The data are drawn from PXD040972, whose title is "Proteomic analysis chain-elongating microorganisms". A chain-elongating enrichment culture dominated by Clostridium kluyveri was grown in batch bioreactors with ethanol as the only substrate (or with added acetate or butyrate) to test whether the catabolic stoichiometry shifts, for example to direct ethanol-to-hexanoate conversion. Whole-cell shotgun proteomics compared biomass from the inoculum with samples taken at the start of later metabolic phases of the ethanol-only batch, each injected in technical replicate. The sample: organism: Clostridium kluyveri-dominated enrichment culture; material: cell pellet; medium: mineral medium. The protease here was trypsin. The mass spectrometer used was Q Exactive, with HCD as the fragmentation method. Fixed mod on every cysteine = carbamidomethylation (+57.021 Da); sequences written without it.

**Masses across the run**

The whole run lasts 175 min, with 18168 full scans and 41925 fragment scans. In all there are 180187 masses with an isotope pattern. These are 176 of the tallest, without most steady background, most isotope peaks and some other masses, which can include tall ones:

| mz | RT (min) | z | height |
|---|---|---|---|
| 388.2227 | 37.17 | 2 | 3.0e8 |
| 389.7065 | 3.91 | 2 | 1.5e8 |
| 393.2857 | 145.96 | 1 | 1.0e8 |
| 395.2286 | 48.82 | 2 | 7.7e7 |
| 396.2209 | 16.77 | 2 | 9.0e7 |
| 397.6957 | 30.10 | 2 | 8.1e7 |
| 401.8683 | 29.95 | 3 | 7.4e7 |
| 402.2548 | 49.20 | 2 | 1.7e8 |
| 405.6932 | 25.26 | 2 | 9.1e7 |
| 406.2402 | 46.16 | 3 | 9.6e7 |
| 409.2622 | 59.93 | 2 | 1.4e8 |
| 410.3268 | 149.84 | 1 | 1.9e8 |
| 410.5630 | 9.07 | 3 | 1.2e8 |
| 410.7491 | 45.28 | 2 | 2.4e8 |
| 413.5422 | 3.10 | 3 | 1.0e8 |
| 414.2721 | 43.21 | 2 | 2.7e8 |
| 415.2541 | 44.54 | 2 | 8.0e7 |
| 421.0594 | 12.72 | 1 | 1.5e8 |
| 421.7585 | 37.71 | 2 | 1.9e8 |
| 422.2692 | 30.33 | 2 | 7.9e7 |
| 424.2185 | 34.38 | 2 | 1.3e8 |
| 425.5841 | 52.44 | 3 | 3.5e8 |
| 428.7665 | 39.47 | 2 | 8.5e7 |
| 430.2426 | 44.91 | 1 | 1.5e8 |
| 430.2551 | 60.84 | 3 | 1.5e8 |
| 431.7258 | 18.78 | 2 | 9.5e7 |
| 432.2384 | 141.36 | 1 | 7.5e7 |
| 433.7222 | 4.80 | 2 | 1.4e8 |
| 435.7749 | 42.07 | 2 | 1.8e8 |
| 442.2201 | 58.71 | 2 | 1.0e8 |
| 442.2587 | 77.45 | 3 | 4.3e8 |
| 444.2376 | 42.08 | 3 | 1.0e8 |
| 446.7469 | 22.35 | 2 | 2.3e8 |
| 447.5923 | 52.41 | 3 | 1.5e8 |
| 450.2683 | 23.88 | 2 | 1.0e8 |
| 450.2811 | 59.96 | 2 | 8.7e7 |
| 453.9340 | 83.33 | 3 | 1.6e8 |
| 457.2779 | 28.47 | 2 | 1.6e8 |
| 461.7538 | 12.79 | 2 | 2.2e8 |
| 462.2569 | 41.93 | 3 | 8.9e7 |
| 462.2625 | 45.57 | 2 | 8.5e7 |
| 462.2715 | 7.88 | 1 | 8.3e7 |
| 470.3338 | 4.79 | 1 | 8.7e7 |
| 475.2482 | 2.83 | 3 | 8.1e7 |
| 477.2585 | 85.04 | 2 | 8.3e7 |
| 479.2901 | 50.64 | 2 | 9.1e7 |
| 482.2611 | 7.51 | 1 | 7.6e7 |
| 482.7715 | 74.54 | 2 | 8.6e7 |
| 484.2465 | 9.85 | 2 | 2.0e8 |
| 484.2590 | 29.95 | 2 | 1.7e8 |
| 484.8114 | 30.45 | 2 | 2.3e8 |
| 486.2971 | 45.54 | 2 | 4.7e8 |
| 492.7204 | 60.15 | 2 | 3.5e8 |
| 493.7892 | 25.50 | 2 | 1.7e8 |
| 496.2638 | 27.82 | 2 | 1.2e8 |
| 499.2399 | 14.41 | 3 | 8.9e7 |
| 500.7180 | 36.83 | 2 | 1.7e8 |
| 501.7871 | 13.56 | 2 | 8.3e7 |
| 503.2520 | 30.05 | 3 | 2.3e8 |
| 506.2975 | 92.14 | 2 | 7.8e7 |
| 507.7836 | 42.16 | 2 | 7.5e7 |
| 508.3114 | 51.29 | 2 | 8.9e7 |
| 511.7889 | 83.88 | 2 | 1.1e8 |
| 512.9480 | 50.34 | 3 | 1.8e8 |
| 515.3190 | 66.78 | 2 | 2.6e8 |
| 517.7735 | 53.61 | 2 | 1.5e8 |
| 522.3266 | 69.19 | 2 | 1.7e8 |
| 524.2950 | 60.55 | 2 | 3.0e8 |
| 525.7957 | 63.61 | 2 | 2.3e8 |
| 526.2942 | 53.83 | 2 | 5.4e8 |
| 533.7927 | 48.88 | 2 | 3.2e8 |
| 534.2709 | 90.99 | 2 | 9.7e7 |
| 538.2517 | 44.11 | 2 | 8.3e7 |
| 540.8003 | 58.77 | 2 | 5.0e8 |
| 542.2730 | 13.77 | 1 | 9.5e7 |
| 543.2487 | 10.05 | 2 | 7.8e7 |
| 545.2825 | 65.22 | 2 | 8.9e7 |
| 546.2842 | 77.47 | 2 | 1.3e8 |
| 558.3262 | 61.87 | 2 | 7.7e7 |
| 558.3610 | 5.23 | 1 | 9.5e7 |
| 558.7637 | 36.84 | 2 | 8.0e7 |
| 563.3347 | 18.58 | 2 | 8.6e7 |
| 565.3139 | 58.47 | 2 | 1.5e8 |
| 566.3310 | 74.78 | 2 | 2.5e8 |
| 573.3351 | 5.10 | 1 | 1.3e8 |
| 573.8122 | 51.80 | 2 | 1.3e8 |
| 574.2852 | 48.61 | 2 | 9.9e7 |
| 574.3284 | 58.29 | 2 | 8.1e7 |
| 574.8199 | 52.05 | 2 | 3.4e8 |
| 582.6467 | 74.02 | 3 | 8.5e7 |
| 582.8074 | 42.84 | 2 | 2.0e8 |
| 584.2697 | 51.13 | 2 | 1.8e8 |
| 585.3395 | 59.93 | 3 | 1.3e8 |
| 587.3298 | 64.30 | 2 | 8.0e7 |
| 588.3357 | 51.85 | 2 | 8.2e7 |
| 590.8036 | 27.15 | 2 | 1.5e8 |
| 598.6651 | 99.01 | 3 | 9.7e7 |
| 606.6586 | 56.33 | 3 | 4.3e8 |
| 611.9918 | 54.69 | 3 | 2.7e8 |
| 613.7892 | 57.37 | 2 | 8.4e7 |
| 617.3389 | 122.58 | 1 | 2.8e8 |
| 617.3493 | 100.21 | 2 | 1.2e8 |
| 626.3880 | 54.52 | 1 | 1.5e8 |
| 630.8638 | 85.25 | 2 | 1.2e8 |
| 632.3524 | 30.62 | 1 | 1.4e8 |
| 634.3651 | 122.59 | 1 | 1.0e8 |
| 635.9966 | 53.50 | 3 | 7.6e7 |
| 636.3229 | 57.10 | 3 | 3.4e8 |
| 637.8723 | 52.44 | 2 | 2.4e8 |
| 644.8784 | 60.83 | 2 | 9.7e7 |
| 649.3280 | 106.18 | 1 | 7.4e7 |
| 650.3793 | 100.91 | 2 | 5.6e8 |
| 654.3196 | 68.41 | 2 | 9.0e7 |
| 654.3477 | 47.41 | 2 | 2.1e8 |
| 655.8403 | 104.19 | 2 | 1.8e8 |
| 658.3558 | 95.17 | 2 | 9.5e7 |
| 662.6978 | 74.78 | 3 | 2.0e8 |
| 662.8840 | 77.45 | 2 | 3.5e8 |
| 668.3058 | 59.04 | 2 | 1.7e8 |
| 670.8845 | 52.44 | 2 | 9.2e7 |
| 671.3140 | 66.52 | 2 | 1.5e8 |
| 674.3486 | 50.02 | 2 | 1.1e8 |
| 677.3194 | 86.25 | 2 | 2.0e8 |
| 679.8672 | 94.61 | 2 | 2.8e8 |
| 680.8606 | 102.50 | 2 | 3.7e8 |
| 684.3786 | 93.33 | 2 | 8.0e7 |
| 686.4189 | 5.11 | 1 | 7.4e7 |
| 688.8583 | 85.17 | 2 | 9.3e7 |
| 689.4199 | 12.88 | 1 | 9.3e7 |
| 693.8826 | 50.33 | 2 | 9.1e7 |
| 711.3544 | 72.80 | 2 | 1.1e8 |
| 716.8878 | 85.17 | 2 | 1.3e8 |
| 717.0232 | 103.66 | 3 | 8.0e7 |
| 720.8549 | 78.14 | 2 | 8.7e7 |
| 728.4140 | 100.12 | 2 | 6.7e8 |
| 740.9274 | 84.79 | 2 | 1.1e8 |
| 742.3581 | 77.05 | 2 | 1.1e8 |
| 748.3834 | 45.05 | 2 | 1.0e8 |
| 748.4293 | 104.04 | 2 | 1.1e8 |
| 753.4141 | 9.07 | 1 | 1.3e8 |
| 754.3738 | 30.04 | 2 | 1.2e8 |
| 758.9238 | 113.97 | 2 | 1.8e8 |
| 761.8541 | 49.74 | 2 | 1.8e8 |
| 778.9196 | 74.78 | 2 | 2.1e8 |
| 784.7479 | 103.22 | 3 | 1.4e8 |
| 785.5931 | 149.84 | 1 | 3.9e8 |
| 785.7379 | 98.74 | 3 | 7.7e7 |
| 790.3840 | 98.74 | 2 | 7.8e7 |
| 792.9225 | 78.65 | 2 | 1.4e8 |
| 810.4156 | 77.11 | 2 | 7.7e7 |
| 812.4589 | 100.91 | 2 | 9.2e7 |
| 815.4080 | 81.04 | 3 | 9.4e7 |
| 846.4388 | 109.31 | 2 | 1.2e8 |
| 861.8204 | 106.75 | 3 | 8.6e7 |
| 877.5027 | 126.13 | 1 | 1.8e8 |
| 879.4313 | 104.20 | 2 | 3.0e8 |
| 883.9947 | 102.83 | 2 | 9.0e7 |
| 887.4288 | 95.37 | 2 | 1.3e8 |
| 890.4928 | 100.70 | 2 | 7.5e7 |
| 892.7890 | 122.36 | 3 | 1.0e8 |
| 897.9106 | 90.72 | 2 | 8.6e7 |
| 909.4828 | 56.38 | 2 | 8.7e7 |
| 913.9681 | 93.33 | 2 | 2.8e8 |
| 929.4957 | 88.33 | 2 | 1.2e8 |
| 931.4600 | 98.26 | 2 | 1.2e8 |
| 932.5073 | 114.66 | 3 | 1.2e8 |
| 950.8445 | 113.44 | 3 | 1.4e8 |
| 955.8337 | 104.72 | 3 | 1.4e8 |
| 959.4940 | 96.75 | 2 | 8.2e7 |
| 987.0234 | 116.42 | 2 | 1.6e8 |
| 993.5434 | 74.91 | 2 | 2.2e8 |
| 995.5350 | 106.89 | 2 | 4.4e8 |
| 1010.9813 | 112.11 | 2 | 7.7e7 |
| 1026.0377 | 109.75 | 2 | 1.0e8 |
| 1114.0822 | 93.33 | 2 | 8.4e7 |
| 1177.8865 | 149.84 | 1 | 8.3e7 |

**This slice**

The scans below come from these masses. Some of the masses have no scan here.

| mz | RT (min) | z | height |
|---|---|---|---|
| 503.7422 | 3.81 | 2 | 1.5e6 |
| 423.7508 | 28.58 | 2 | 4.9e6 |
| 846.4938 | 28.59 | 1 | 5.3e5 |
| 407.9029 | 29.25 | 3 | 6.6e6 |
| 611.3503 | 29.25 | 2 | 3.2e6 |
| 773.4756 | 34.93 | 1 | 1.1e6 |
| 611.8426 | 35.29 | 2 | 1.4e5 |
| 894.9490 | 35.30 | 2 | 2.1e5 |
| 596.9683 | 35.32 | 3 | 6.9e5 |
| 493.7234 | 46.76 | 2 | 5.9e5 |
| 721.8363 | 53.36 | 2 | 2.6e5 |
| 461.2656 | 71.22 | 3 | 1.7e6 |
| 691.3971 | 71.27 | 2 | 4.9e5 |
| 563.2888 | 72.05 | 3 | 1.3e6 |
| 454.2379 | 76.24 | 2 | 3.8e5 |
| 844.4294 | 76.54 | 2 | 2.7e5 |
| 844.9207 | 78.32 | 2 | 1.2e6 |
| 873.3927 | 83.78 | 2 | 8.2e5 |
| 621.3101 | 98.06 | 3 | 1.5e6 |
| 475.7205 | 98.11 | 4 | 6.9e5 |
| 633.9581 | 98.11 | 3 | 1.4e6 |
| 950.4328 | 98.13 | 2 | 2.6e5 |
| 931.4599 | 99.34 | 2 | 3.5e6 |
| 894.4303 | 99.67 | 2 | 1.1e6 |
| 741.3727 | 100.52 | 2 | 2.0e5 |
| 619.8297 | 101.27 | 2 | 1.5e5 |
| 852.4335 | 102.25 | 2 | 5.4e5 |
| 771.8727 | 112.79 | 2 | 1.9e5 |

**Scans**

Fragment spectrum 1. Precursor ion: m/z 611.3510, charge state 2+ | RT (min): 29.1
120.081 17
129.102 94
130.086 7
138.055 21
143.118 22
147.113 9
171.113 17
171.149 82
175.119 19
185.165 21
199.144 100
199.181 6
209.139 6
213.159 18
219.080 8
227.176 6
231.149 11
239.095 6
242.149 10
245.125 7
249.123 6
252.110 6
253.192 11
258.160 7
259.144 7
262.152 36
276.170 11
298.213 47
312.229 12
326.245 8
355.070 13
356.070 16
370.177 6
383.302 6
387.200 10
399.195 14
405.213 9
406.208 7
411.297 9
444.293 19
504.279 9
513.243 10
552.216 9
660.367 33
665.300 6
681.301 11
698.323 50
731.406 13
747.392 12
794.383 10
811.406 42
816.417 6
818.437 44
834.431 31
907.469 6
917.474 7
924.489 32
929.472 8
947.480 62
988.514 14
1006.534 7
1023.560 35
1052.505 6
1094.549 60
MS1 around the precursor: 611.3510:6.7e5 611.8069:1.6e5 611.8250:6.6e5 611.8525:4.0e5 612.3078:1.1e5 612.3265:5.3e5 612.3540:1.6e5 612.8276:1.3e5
Peaks accounted for: 129.102 = y1-H2O | 130.086 = y1-NH3 | 147.113 = y1 | 171.149 = a2 | 199.144 = b2 | 298.213 = b3 | 312.229 = VVL internal | 326.245 = VLL internal | 383.302 = a4 | 399.195 = y3 | 406.208 = y7 2+ | 411.297 = b4 | 513.243 = y4 | 681.301 = y6-NH3 | 698.323 = y6 | 794.383 = y7-NH3 | 811.406 = y7 | 907.469 = y8-NH3 | 924.489 = y8 | 1006.534 = y9-NH3 | 1023.560 = y9
Best match: VVVLLGQNHDK, almost certain, 99%
Likely interfering peptide: KFESAGVIESR/2 at m/z 611.83, with 175.119 = y1 | 262.152 = y2 | 276.170 = b2 | 405.213 = b3 | 504.279 = y4 | 660.367 = y6 | 731.406 = y7 | 818.437 = y8 | 947.480 = y9 | 1094.549 = y10

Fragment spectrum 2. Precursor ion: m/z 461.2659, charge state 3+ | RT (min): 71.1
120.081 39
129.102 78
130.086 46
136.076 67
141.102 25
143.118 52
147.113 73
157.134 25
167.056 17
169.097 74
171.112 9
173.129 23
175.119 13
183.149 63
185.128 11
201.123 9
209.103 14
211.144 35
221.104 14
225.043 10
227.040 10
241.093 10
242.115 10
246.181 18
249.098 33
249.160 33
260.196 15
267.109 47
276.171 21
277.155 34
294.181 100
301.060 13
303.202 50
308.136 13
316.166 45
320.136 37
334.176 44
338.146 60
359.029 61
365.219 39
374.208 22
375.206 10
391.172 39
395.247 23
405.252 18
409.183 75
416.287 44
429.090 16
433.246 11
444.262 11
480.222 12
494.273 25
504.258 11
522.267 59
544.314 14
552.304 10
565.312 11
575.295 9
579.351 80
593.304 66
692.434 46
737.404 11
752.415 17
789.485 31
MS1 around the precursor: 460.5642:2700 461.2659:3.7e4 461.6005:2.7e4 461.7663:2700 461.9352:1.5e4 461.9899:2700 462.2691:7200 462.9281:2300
Peaks accounted for: 129.102 = y1-H2O | 130.086 = y1-NH3 | 136.076 = Y immonium | 141.102 = AP-CO internal | 143.118 = LG-CO internal | 147.113 = y1 | 157.134 = AL-CO internal | 169.097 = AP internal | 171.112 = LG internal | 183.149 = PL-CO internal | 185.128 = AL internal | 209.103 = HA internal | 211.144 = PL internal | 246.181 = y2 | 249.098 = b2-H2O | 249.160 = LY-CO internal | 267.109 = b2 | 277.155 = LY internal | 303.202 = y3 | 320.136 = b3-H2O | 334.176 = YLG internal | 338.146 = b3 | 374.208 = PLY internal | 391.172 = b4-H2O | 395.247 = y7 2+ | 409.183 = b4 | 416.287 = y4 | 433.246 = YLGV internal | 494.273 = a5 | 504.258 = b5-H2O | 522.267 = b5 | 544.314 = PLYLG internal | 565.312 = a6 | 575.295 = b6-H2O | 579.351 = y5 | 593.304 = b6 | 692.434 = y6 | 789.485 = y7
Best match: EHAALAPLYLGVK, almost certain, 99%

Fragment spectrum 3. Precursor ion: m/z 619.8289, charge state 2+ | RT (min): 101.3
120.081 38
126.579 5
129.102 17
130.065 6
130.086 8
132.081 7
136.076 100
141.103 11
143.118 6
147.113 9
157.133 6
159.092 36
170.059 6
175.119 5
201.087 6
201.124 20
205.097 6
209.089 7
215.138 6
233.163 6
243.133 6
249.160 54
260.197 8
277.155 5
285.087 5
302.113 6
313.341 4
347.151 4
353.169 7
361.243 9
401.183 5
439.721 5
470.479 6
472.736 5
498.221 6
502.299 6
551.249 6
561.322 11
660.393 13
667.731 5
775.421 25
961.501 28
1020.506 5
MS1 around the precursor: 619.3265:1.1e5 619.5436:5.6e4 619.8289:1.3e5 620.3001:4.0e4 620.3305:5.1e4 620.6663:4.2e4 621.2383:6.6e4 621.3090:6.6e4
Peaks accounted for: 129.102 = y1-H2O | 130.086 = y1-NH3 | 136.076 = Y immonium | 147.113 = y1 | 159.092 = W immonium | 201.087 = AE internal | 215.138 = TI internal | 249.160 = a2 | 260.197 = y2 | 277.155 = b2 | 302.113 = WD internal | 361.243 = y3 | 401.183 = WDV internal | 472.736 = y8-NH3 2+ | 561.322 = y5 | 660.393 = y6 | 775.421 = y7 | 961.501 = y8
Best match: YLWDVAETIK isolated at M+1, almost certain, 99%

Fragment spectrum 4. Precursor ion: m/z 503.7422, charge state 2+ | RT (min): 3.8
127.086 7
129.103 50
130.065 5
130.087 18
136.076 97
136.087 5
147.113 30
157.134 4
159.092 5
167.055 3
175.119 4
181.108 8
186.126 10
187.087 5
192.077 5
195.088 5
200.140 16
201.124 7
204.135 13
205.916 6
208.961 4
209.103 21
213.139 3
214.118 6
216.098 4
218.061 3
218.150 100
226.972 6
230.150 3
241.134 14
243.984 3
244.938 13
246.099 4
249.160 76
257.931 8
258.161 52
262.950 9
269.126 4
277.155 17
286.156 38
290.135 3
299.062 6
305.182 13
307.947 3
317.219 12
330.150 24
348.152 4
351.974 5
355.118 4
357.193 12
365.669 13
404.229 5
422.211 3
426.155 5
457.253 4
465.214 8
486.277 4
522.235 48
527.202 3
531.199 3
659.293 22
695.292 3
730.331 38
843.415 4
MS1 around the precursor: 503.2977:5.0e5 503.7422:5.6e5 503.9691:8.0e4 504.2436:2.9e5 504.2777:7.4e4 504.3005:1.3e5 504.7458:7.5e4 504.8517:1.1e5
Peaks accounted for: 129.103 = y1-H2O | 130.087 = y1-NH3 | 136.076 = Y immonium | 147.113 = y1 | 181.108 = AH-CO internal | 186.126 = y2-H2O | 195.088 = HG internal | 204.135 = y2 | 209.103 = AH internal | 218.061 = GC internal | 249.160 = a2 | 277.155 = b2 | 305.182 = y3 | 330.150 = y6 2+ | 355.118 = HGC internal | 365.669 = y7 2+ | 422.211 = y8 2+ | 426.155 = AHGC internal | 465.214 = y4 | 522.235 = y5 | 659.293 = y6 | 730.331 = y7 | 843.415 = y8
Best match: YIAHGCTGK, almost certain, 99%

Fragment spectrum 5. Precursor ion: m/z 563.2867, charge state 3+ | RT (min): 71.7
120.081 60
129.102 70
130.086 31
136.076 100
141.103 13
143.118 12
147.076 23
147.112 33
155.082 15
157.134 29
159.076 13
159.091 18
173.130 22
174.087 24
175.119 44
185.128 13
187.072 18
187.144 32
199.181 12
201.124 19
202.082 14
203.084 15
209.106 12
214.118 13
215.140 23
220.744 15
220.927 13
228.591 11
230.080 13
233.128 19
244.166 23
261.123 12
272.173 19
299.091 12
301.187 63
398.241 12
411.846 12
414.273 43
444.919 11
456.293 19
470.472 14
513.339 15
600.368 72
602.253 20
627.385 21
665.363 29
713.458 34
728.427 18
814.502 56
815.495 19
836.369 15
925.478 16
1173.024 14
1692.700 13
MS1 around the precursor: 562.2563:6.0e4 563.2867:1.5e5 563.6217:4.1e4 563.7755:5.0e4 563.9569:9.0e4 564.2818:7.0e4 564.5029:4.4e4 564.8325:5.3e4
Peaks accounted for: 129.102 = y1-H2O | 130.086 = y1-NH3 | 147.112 = y1 | 174.087 = a2 | 202.082 = b2 | 244.166 = y2 | 301.187 = y3 | 414.273 = y4 | 513.339 = y5 | 600.368 = y6 | 713.458 = y7 | 814.502 = y8
Best match: NSGDLDNSATLSVIGPK, almost certain, 99%

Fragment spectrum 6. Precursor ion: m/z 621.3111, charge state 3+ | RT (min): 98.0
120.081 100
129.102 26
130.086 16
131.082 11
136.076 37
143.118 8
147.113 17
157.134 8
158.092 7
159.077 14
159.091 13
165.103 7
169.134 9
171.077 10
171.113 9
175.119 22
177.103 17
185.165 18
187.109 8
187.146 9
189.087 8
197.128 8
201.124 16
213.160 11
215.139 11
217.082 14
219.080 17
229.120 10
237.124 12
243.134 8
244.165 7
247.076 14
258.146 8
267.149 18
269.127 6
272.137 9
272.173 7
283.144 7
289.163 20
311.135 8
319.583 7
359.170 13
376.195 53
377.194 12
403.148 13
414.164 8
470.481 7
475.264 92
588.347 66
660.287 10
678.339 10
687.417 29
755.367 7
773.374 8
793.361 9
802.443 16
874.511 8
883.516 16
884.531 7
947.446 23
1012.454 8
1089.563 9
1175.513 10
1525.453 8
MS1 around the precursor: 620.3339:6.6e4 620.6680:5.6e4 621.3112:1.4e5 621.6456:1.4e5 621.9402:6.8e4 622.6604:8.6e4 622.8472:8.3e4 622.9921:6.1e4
Peaks accounted for: 131.082 = a2 | 158.092 = y1-NH3 | 159.077 = b2 | 175.119 = y1 | 272.137 = y3-NH3 | 289.163 = y3 | 359.170 = y4-NH3 | 376.195 = y4 | 403.148 = SEAD internal | 414.164 = b5-H2O | 475.264 = y5 | 588.347 = y6 | 660.287 = b7 | 687.417 = y7 | 755.367 = b8-H2O | 773.374 = b8 | 802.443 = y8 | 1089.563 = y11 | 1175.513 = b12
Best match: SAGDTIDISEADVIVSGGR, almost certain, 99%

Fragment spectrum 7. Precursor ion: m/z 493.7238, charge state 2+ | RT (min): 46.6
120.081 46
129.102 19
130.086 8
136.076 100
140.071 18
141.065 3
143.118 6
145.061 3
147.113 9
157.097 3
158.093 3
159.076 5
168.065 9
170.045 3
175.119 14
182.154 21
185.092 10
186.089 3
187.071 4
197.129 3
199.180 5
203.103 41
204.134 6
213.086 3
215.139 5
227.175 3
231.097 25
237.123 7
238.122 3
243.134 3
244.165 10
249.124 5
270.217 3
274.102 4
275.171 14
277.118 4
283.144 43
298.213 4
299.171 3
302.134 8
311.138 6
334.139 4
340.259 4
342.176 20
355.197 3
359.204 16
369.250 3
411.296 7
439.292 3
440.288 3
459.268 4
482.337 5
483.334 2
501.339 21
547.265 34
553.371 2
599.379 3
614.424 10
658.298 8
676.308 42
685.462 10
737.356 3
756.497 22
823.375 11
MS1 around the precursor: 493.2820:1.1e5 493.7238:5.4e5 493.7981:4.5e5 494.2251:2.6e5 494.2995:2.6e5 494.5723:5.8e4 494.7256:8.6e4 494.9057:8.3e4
Peaks accounted for: 120.081 = F immonium | 136.076 = Y immonium | 157.097 = PS-CO internal | 158.093 = y1-NH3 | 159.076 = EG-CO internal | 175.119 = y1 | 185.092 = PS internal | 187.071 = EG internal | 249.124 = FE-CO internal | 277.118 = FE internal | 283.144 = a2 | 311.138 = b2 | 334.139 = FEG internal | 342.176 = y3-NH3 | 359.204 = y3 | 547.265 = y5 | 658.298 = y6-H2O | 676.308 = y6 | 823.375 = y7
Best match: YFEGMPSR, almost certain, 99%

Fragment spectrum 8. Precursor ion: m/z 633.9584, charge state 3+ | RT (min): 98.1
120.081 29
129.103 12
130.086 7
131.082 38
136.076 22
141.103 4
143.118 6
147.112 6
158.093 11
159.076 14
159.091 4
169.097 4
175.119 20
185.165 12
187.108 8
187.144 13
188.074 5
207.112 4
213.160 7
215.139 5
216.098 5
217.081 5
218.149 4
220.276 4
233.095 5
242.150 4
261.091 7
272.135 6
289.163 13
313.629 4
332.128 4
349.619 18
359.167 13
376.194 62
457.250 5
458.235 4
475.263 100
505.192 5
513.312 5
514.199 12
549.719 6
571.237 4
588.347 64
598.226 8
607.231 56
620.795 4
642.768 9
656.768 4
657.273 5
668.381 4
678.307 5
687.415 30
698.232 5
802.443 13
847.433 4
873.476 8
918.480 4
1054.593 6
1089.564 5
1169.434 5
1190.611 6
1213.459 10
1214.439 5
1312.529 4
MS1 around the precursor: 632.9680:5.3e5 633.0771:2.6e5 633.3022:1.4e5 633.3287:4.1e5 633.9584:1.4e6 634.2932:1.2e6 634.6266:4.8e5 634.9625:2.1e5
Compared with scan 6, this peptide measures about 37.94 Da heavier. Shared peaks include scan 6's y1, y3, y4, y5, y6, y7, y8 and y11. Shifted by that mass: scan 6's b7 to 698.232, b12 to 1213.459.
Peaks accounted for: 131.082 = a2 | 158.093 = y1-NH3 | 159.076 = b2 | 169.097 = VS-H2O internal | 175.119 = y1 | 185.165 = VI-CO internal | 187.108 = VS internal | 187.144 = TI-CO internal | 213.160 = VI internal | 215.139 = TI internal | 216.098 = b3 | 217.081 = DT internal | 272.135 = y3-NH3 | 289.163 = y3 | 359.167 = y4-NH3 | 376.194 = y4 | 457.250 = y5-H2O | 458.235 = y5-NH3 | 475.263 = y5 | 588.347 = y6 | 678.307 = y13 2+ | 687.415 = y7 | 698.232 = b7 | 802.443 = y8 | 873.476 = y9 | 1089.564 = y11 | 1213.459 = b12 | 1312.529 = b13
Best match: SAGDTIDISEADVIVSGGR with a calcium ion in place of two protons (+37.947 Da) (unlocalised), highly likely, 90%

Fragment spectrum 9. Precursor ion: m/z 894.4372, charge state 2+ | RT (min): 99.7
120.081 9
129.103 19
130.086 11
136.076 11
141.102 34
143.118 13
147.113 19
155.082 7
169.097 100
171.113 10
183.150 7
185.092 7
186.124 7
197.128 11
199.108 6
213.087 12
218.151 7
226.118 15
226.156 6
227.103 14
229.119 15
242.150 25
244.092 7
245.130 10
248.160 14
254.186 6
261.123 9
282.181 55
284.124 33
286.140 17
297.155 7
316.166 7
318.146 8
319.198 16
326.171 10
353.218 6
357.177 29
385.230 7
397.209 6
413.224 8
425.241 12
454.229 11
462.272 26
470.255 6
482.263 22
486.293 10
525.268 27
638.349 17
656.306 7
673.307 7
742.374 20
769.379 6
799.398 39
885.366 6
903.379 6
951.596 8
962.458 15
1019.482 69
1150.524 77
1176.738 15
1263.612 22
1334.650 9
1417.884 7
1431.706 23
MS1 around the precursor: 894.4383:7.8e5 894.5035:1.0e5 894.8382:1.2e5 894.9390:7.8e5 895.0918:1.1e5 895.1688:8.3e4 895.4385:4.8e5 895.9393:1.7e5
Peaks accounted for: 129.103 = y1-H2O | 130.086 = y1-NH3 | 136.076 = Y immonium | 141.102 = PA-CO internal | 143.118 = GL-CO internal | 147.113 = y1 | 155.082 = GP internal | 169.097 = PA internal | 171.113 = GL internal | 185.092 = DP-CO internal | 213.087 = DP internal | 229.119 = LD internal | 242.150 = b3 | 245.130 = IM internal | 248.160 = y2 | 261.123 = PY internal | 282.181 = PAI internal | 284.124 = DPA internal | 286.140 = GLD internal | 318.146 = YGP internal | 319.198 = y3 | 326.171 = LDP internal | 357.177 = b4 | 397.209 = LDPA internal | 413.224 = PAIM internal | 454.229 = b5 | 482.263 = y4 | 525.268 = b6 | 638.349 = b7 | 742.374 = y6 | 769.379 = b8 | 799.398 = y7 | 962.458 = y8 | 1019.482 = y9 | 1150.524 = y10 | 1263.612 = y11 | 1334.650 = y12 | 1431.706 = y13
Best match: AGLDPAIMGYGPYYATK, almost certain, 99%

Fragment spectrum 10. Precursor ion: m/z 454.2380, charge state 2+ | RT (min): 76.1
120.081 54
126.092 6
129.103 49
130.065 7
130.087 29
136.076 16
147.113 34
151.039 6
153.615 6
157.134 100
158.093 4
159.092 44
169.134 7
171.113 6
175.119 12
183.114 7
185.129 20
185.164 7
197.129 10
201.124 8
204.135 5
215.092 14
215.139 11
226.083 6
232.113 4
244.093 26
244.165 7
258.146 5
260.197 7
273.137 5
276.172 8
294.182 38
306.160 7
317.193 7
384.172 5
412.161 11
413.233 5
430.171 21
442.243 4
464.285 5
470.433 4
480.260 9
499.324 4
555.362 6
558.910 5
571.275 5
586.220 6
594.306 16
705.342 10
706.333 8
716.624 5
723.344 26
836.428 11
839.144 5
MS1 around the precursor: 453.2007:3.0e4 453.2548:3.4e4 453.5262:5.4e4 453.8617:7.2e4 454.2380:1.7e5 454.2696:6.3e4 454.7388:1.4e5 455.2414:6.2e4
Peaks accounted for: 120.081 = F immonium | 129.103 = y1-H2O | 130.087 = y1-NH3 | 147.113 = y1 | 157.134 = a2 | 159.092 = W immonium | 185.129 = b2 | 226.083 = EN-H2O internal | 244.093 = EN internal | 276.172 = y2-H2O | 294.182 = y2 | 412.161 = ENW-H2O internal | 430.171 = ENW internal | 480.260 = y3 | 594.306 = y4 | 705.342 = y5-H2O | 723.344 = y5 | 836.428 = y6
Best match: ALENWFK, almost certain, 98%

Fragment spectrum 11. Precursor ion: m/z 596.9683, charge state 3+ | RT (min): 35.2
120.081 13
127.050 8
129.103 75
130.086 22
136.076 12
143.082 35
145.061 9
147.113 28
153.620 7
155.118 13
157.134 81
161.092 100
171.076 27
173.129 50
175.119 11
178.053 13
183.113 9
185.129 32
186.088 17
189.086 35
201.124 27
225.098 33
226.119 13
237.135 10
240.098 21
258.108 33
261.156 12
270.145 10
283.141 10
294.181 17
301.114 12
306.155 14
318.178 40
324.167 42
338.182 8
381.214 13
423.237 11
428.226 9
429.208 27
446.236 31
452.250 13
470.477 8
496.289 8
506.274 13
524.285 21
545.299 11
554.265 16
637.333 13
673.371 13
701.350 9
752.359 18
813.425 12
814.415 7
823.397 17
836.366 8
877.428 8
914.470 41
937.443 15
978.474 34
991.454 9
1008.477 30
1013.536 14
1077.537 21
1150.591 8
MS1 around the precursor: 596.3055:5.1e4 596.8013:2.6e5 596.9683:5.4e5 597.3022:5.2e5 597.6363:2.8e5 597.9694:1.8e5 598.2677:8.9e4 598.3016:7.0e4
Peaks accounted for: 129.103 = y1-H2O | 130.086 = y1-NH3 | 147.113 = y1 | 161.092 = a2 | 171.076 = b2-H2O | 189.086 = b2 | 258.108 = b3-H2O | 261.156 = y2 | 306.155 = VSH-H2O internal | 318.178 = y3 | 324.167 = VSH internal | 338.182 = HVT internal | 423.237 = VSHV internal | 428.226 = y4-H2O | 429.208 = y4-NH3 | 446.236 = y4 | 545.299 = y5 | 673.371 = y6 | 813.425 = y8-CH4SO | 877.428 = y8 | 914.470 = y9-CH4SO | 978.474 = y9 | 1013.536 = y10-CH4SO | 1077.537 = y10 | 1150.591 = y11-CH4SO
Best match: TSSIVSHVTGM[Oxidation]QVQGNK, almost certain, 99%

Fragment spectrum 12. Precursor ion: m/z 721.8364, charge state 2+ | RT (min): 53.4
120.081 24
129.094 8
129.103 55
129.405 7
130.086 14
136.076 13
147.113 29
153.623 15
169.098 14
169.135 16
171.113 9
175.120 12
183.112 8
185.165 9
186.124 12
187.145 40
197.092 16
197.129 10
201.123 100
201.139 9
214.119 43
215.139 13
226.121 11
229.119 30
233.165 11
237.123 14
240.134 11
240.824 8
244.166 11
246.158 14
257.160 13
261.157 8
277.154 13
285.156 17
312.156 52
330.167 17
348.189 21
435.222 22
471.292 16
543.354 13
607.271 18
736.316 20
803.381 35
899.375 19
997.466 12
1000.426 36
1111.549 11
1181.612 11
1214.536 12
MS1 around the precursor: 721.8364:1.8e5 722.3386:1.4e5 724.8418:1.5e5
Peaks accounted for: 129.103 = y1-H2O | 130.086 = y1-NH3 | 136.076 = Y immonium | 147.113 = y1 | 187.145 = IT-CO internal | 197.129 = IT-H2O internal | 201.123 = a2 | 215.139 = IT internal | 229.119 = b2 | 261.157 = y2 | 312.156 = b3-H2O | 330.167 = b3 | 348.189 = y3 | 435.222 = y4 | 607.271 = y6 | 736.316 = y7 | 899.375 = y8 | 1000.426 = y9
Best match: DITLTYEGDSSNK, almost certain, 99%

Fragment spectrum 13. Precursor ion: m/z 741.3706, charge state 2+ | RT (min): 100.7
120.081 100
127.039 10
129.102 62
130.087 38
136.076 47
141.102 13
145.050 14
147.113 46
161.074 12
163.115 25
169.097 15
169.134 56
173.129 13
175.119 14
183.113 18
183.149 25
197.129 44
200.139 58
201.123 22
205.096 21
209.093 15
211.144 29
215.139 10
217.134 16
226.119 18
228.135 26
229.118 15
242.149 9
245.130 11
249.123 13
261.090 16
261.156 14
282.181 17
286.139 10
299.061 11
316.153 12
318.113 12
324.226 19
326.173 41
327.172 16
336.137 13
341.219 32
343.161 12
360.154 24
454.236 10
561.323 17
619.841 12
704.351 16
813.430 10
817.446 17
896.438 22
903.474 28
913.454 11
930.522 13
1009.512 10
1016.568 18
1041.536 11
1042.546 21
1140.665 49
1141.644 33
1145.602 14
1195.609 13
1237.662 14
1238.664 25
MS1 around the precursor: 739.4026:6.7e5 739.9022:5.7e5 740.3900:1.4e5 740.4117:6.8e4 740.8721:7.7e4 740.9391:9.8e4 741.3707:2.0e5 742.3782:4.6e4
Peaks accounted for: 120.081 = F immonium | 129.102 = y1-H2O | 130.087 = y1-NH3 | 147.113 = y1 | 205.096 = b2 | 318.113 = GME internal | 336.137 = b3 | 343.161 = IND internal | 561.323 = y5 | 903.474 = y8 | 1016.568 = y9 | 1145.602 = y10
Best match: FGMEINDISEVVK isolated at M+1, almost certain, 99%

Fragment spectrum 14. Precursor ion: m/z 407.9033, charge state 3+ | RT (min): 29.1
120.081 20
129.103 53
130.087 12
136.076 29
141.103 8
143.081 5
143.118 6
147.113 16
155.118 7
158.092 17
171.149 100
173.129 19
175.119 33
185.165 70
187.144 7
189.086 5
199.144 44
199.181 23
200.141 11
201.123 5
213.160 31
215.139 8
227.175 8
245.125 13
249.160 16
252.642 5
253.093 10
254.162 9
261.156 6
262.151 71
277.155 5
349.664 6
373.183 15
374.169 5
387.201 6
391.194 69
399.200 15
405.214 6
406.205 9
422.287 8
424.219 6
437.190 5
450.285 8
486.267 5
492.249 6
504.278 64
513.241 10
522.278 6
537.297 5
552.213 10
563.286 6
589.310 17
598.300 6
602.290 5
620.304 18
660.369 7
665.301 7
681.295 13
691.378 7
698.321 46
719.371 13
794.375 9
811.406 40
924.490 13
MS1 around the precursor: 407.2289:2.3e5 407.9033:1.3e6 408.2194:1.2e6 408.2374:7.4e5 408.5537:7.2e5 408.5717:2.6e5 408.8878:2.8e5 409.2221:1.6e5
The same neutral mass as scan 1, at another charge and at about the same time. Recurring here: scan 1's b2, y1, y3, y4, y6, y7, y7 2+ and y8.
Peaks accounted for: 129.103 = y1-H2O | 130.087 = y1-NH3 | 147.113 = y1 | 171.149 = a2 | 199.144 = b2 | 349.664 = y6 2+ | 399.200 = y3 | 406.205 = y7 2+ | 437.190 = GQNH internal | 513.241 = y4 | 681.295 = y6-NH3 | 698.321 = y6 | 794.375 = y7-NH3 | 811.406 = y7 | 924.490 = y8
Best match: VVVLLGQNHDK, almost certain, 99%

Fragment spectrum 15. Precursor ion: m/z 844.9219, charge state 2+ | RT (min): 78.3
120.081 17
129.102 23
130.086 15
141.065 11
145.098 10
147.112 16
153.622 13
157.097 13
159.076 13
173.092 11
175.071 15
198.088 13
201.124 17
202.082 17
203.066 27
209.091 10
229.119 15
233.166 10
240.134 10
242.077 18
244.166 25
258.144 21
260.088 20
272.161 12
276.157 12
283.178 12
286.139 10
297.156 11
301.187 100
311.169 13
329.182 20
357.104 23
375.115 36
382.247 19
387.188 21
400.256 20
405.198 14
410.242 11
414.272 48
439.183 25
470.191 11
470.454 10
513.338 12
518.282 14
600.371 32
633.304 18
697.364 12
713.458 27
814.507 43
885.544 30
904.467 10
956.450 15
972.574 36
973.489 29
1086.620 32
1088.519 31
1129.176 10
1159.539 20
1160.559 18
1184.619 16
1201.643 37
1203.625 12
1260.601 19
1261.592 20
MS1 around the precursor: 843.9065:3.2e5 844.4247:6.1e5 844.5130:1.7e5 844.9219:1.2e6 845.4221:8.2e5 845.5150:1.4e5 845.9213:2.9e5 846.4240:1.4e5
Compared with scan 5, this peptide measures about 0.99 Da heavier. Recurring here: that scan's y1, y2, y3, y4, y5, y6, y7 and y8. Moved by the same mass: that scan's b2 to 203.066.
Peaks accounted for: 129.102 = y1-H2O | 130.086 = y1-NH3 | 141.065 = SA-H2O internal | 145.098 = AT-CO internal | 147.112 = y1 | 159.076 = SA internal | 173.092 = AT internal | 175.071 = a2 | 201.124 = LS internal | 202.082 = NS internal | 203.066 = b2 | 229.119 = DL internal | 242.077 = b3-H2O | 244.166 = y2 | 260.088 = b3 | 283.178 = y3-H2O | 286.139 = GDL internal | 301.187 = y3 | 357.104 = b4-H2O | 375.115 = b4 | 414.272 = y4 | 470.191 = b5-H2O | 513.338 = y5 | 600.371 = y6 | 713.458 = y7 | 814.507 = y8 | 885.544 = y9 | 972.574 = y10 | 1086.620 = y11 | 1184.619 = y12-NH3 | 1201.643 = y12
Best match: N[Deamidated]SGDLDNSATLSVIGPK, almost certain, 98%

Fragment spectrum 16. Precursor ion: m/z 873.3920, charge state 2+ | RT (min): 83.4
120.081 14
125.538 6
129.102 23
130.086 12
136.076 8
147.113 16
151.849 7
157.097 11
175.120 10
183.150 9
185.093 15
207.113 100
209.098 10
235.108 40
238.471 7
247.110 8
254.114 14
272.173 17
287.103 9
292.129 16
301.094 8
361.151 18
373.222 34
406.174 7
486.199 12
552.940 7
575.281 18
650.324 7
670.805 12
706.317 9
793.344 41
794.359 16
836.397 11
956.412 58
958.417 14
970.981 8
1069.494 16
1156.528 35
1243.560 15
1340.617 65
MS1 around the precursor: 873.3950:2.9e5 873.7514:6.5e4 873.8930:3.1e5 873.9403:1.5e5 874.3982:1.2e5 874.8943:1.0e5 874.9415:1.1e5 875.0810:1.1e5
Peaks accounted for: 120.081 = F immonium | 136.076 = Y immonium | 157.097 = PS-CO internal | 175.120 = y1 | 185.093 = PS internal | 207.113 = a2 | 235.108 = b2 | 272.173 = y2 | 292.129 = b3 | 373.222 = y3 | 406.174 = b4 | 486.199 = b5-NH3 | 575.281 = y5 | 670.805 = y12 2+ | 706.317 = y6 | 793.344 = y7 | 956.412 = y8 | 1069.494 = y9 | 1156.528 = y10 | 1243.560 = y11 | 1340.617 = y12
Best match: SFGNPSSLYSMSDTPR, almost certain, 99%

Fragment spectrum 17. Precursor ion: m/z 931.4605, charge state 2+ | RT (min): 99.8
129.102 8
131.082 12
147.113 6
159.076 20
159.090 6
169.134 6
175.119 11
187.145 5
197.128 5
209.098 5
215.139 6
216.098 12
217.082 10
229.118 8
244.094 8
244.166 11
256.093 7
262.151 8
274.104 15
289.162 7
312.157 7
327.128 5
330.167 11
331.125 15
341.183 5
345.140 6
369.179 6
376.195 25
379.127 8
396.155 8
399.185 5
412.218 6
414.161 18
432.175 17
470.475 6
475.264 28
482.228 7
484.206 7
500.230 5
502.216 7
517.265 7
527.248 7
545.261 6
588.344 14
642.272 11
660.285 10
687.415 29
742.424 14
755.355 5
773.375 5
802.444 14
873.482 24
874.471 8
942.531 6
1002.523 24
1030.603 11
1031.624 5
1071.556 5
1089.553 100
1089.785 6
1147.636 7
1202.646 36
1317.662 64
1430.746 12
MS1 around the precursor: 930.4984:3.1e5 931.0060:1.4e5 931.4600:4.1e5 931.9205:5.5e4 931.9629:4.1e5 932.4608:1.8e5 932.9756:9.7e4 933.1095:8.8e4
The same neutral mass as scan 6, in a different charge state, but 2 min later. Shared peaks include scan 6's y1, y3, y4, y5, y6, y7, y8 and y11.
Peaks accounted for: 131.082 = a2 | 159.076 = b2 | 175.119 = y1 | 187.145 = TI-CO internal | 197.128 = TI-H2O internal | 215.139 = TI internal | 216.098 = b3 | 217.082 = DT internal | 229.118 = ID internal | 244.094 = AGD internal | 256.093 = GDT-H2O internal | 274.104 = GDT internal | 289.162 = y3 | 312.157 = DTI-H2O internal | 330.167 = DTI internal | 331.125 = b4 | 345.140 = AGDT internal | 376.195 = y4 | 414.161 = b5-H2O | 432.175 = b5 | 475.264 = y5 | 517.265 = a6 | 527.248 = b6-H2O | 545.261 = b6 | 588.344 = y6 | 642.272 = b7-H2O | 660.285 = b7 | 687.415 = y7 | 755.355 = b8-H2O | 773.375 = b8 | 802.444 = y8 | 873.482 = y9 | 1002.523 = y10 | 1071.556 = y11-H2O | 1089.553 = y11 | 1202.646 = y12 | 1317.662 = y13 | 1430.746 = y14
Best match: SAGDTIDISEADVIVSGGR, almost certain, 99%

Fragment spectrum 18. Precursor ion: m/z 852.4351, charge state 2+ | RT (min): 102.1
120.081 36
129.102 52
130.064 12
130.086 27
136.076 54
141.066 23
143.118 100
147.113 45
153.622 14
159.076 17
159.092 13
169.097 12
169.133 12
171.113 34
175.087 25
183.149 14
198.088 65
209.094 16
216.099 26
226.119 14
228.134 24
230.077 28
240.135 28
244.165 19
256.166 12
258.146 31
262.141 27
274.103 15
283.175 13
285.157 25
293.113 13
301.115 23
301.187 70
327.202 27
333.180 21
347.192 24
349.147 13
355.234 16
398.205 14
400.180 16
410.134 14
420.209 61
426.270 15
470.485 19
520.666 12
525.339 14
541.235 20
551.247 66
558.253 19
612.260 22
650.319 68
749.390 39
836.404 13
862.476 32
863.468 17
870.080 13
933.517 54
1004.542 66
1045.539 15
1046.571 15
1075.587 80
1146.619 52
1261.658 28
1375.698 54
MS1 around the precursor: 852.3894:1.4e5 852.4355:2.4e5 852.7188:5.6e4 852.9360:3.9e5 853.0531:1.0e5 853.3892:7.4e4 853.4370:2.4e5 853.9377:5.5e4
Peaks accounted for: 129.102 = y1-H2O | 130.086 = y1-NH3 | 141.066 = b2-H2O | 143.118 = GI-CO internal | 147.113 = y1 | 159.076 = b2 | 171.113 = GI internal | 198.088 = b3-H2O | 216.099 = b3 | 228.134 = IN internal | 230.077 = ND internal | 240.135 = SGI-H2O internal | 256.166 = AAL internal | 258.146 = SGI internal | 262.141 = y2 | 274.103 = SAD internal | 285.157 = GIN internal | 301.115 = NDA internal | 327.202 = AAAL internal | 333.180 = y3 | 355.234 = AALV internal | 420.209 = y4 | 541.235 = b6-NH3 | 551.247 = y5 | 558.253 = b6 | 612.260 = b7-NH3 | 650.319 = y6 | 749.390 = y7 | 862.476 = y8 | 933.517 = y9 | 1004.542 = y10 | 1075.587 = y11 | 1146.619 = y12 | 1261.658 = y13 | 1375.698 = y14
Best match: ASGINDAAAALVVMSADK, almost certain, 99%

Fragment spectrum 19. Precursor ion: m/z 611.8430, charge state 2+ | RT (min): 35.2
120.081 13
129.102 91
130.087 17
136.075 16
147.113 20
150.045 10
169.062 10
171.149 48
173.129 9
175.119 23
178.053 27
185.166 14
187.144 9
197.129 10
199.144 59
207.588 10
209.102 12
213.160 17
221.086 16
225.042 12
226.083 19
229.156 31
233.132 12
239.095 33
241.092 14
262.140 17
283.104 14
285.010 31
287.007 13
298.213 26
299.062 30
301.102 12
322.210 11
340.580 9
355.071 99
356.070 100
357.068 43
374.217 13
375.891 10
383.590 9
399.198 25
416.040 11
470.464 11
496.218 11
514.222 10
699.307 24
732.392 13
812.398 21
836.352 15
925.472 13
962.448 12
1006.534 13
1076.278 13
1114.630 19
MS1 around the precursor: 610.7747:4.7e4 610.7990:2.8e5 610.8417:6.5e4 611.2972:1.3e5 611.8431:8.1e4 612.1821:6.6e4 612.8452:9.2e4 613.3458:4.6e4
Relative to scan 14, this peptide measures about 0.98 Da heavier. Recurring here: that scan's b2, y1 and y3. Moved by the same mass: scan 14's y4 to 514.222, y6 to 699.307, y7 to 812.398, y8 to 925.472.
Peaks accounted for: 129.102 = y1-H2O | 130.087 = y1-NH3 | 147.113 = y1 | 171.149 = a2 | 199.144 = b2 | 262.140 = y2 | 298.213 = b3 | 399.198 = y3 | 496.218 = y4-H2O | 514.222 = y4 | 699.307 = y6 | 812.398 = y7 | 925.472 = y8 | 1006.534 = y9-H2O
Best match: VVVLLGQN[Deamidated]HDK, highly likely, 95%

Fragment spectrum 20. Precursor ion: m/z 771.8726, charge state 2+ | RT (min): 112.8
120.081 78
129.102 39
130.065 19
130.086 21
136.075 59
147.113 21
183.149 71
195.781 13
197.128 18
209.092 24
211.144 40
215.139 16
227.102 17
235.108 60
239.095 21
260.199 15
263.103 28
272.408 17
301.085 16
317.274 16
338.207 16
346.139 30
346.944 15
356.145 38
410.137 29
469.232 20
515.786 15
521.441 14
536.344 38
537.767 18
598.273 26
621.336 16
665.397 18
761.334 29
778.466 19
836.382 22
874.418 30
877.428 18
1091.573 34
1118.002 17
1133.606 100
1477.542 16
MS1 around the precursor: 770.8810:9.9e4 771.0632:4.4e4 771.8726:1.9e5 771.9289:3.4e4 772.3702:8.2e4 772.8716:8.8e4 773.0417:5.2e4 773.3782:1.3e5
Peaks accounted for: 120.081 = F immonium | 129.102 = y1-H2O | 130.086 = y1-NH3 | 136.075 = Y immonium | 147.113 = y1 | 209.092 = PE-H2O internal | 227.102 = PE internal | 235.108 = a2 | 260.199 = y2 | 263.103 = b2 | 346.139 = b3-CH4SO | 356.145 = PEE internal | 410.137 = b3 | 469.232 = PEEI internal | 536.344 = y4 | 598.273 = PEEIE internal | 665.397 = y5 | 761.334 = PEEIEY internal | 778.466 = y6 | 1133.606 = y9
Best match: DFM[Oxidation]PEEIEYLLK, almost certain, 99%

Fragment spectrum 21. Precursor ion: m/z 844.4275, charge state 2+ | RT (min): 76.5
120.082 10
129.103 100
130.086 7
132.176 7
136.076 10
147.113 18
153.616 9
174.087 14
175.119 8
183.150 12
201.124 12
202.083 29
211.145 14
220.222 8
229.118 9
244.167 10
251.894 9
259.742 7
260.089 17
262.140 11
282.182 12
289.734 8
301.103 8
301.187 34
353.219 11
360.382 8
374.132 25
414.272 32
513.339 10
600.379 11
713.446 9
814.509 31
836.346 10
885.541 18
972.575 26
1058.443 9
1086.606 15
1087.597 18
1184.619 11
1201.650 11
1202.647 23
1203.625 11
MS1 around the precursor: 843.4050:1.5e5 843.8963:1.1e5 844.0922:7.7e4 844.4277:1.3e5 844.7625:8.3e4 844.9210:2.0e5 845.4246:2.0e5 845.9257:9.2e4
Same neutral mass as scan 5, at another charge, but 5 min later. Shared peaks include scan 5's y1, y2, y3, y4, y5, y6, y7 and y8.
Peaks accounted for: 129.103 = y1-H2O | 130.086 = y1-NH3 | 147.113 = y1 | 174.087 = a2 | 201.124 = LS internal | 202.083 = b2 | 229.118 = DL internal | 244.167 = y2 | 260.089 = SGD internal | 301.187 = y3 | 374.132 = b4 | 414.272 = y4 | 513.339 = y5 | 600.379 = y6 | 713.446 = y7 | 814.509 = y8 | 885.541 = y9 | 972.575 = y10 | 1086.606 = y11 | 1184.619 = y12-NH3 | 1201.650 = y12
Best match: NSGDLDNSATLSVIGPK, almost certain, 99%

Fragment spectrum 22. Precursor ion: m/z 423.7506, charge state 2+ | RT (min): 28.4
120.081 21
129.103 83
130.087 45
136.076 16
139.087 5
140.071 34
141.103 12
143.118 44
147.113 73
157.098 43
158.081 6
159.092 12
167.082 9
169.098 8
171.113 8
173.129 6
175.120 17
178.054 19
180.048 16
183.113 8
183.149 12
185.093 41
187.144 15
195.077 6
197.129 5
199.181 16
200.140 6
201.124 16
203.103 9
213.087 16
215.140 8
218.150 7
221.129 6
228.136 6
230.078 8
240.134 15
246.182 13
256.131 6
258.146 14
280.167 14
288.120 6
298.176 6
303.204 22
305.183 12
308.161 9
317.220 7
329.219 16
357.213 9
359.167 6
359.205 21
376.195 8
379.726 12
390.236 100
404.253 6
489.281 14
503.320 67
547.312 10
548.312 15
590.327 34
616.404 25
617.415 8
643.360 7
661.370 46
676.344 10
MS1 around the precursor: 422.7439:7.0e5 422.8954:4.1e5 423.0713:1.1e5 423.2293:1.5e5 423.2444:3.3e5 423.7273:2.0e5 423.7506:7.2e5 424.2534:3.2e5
Peaks accounted for: 129.103 = y1-H2O | 130.087 = y1-NH3 | 147.113 = y1 | 203.103 = a2 | 213.087 = b2-H2O | 240.134 = ISG-H2O internal | 246.182 = y2 | 258.146 = ISG internal | 303.204 = y3 | 357.213 = ISGV internal | 390.236 = y4 | 503.320 = y5 | 616.404 = y6
Best match: ETIISGVK, almost certain, 98%

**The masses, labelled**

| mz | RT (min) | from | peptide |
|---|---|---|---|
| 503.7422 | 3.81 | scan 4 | YIAHGCTGK |
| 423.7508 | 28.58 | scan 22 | ETIISGVK |
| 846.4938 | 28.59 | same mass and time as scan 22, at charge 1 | ETIISGVK |
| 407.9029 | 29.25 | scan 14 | VVVLLGQNHDK |
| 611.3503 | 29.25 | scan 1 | VVVLLGQNHDK |
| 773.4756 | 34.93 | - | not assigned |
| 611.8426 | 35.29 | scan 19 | VVVLLGQN[Deamidated]HDK |
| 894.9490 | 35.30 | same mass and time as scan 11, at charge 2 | TSSIVSHVTGM[Oxidation]QVQGNK |
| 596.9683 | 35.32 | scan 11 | TSSIVSHVTGM[Oxidation]QVQGNK |
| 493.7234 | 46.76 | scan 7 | YFEGMPSR |
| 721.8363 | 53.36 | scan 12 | DITLTYEGDSSNK |
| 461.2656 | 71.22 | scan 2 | EHAALAPLYLGVK |
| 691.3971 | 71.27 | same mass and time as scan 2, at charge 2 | EHAALAPLYLGVK |
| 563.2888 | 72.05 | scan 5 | NSGDLDNSATLSVIGPK |
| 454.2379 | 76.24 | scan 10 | ALENWFK |
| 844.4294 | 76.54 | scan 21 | NSGDLDNSATLSVIGPK |
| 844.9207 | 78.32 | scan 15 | N[Deamidated]SGDLDNSATLSVIGPK |
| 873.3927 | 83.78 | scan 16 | SFGNPSSLYSMSDTPR |
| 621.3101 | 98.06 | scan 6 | SAGDTIDISEADVIVSGGR |
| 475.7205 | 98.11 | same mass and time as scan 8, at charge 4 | SAGDTIDISEADVIVSGGR, carrying a calcium ion in place of two protons (+37.947 Da) at an undetermined site |
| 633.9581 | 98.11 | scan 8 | SAGDTIDISEADVIVSGGR and a calcium ion in place of two protons (+37.947 Da), position not fixed by the fragments |
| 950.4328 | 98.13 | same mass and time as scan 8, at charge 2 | SAGDTIDISEADVIVSGGR, carrying a calcium ion in place of two protons (+37.947 Da) at an undetermined site |
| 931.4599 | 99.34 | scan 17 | SAGDTIDISEADVIVSGGR |
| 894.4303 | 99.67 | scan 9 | AGLDPAIMGYGPYYATK |
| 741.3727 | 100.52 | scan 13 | FGMEINDISEVVK isolated at M+1 |
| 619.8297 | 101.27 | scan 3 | YLWDVAETIK isolated at M+1 |
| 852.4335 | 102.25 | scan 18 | ASGINDAAAALVVMSADK |
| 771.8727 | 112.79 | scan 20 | DFM[Oxidation]PEEIEYLLK |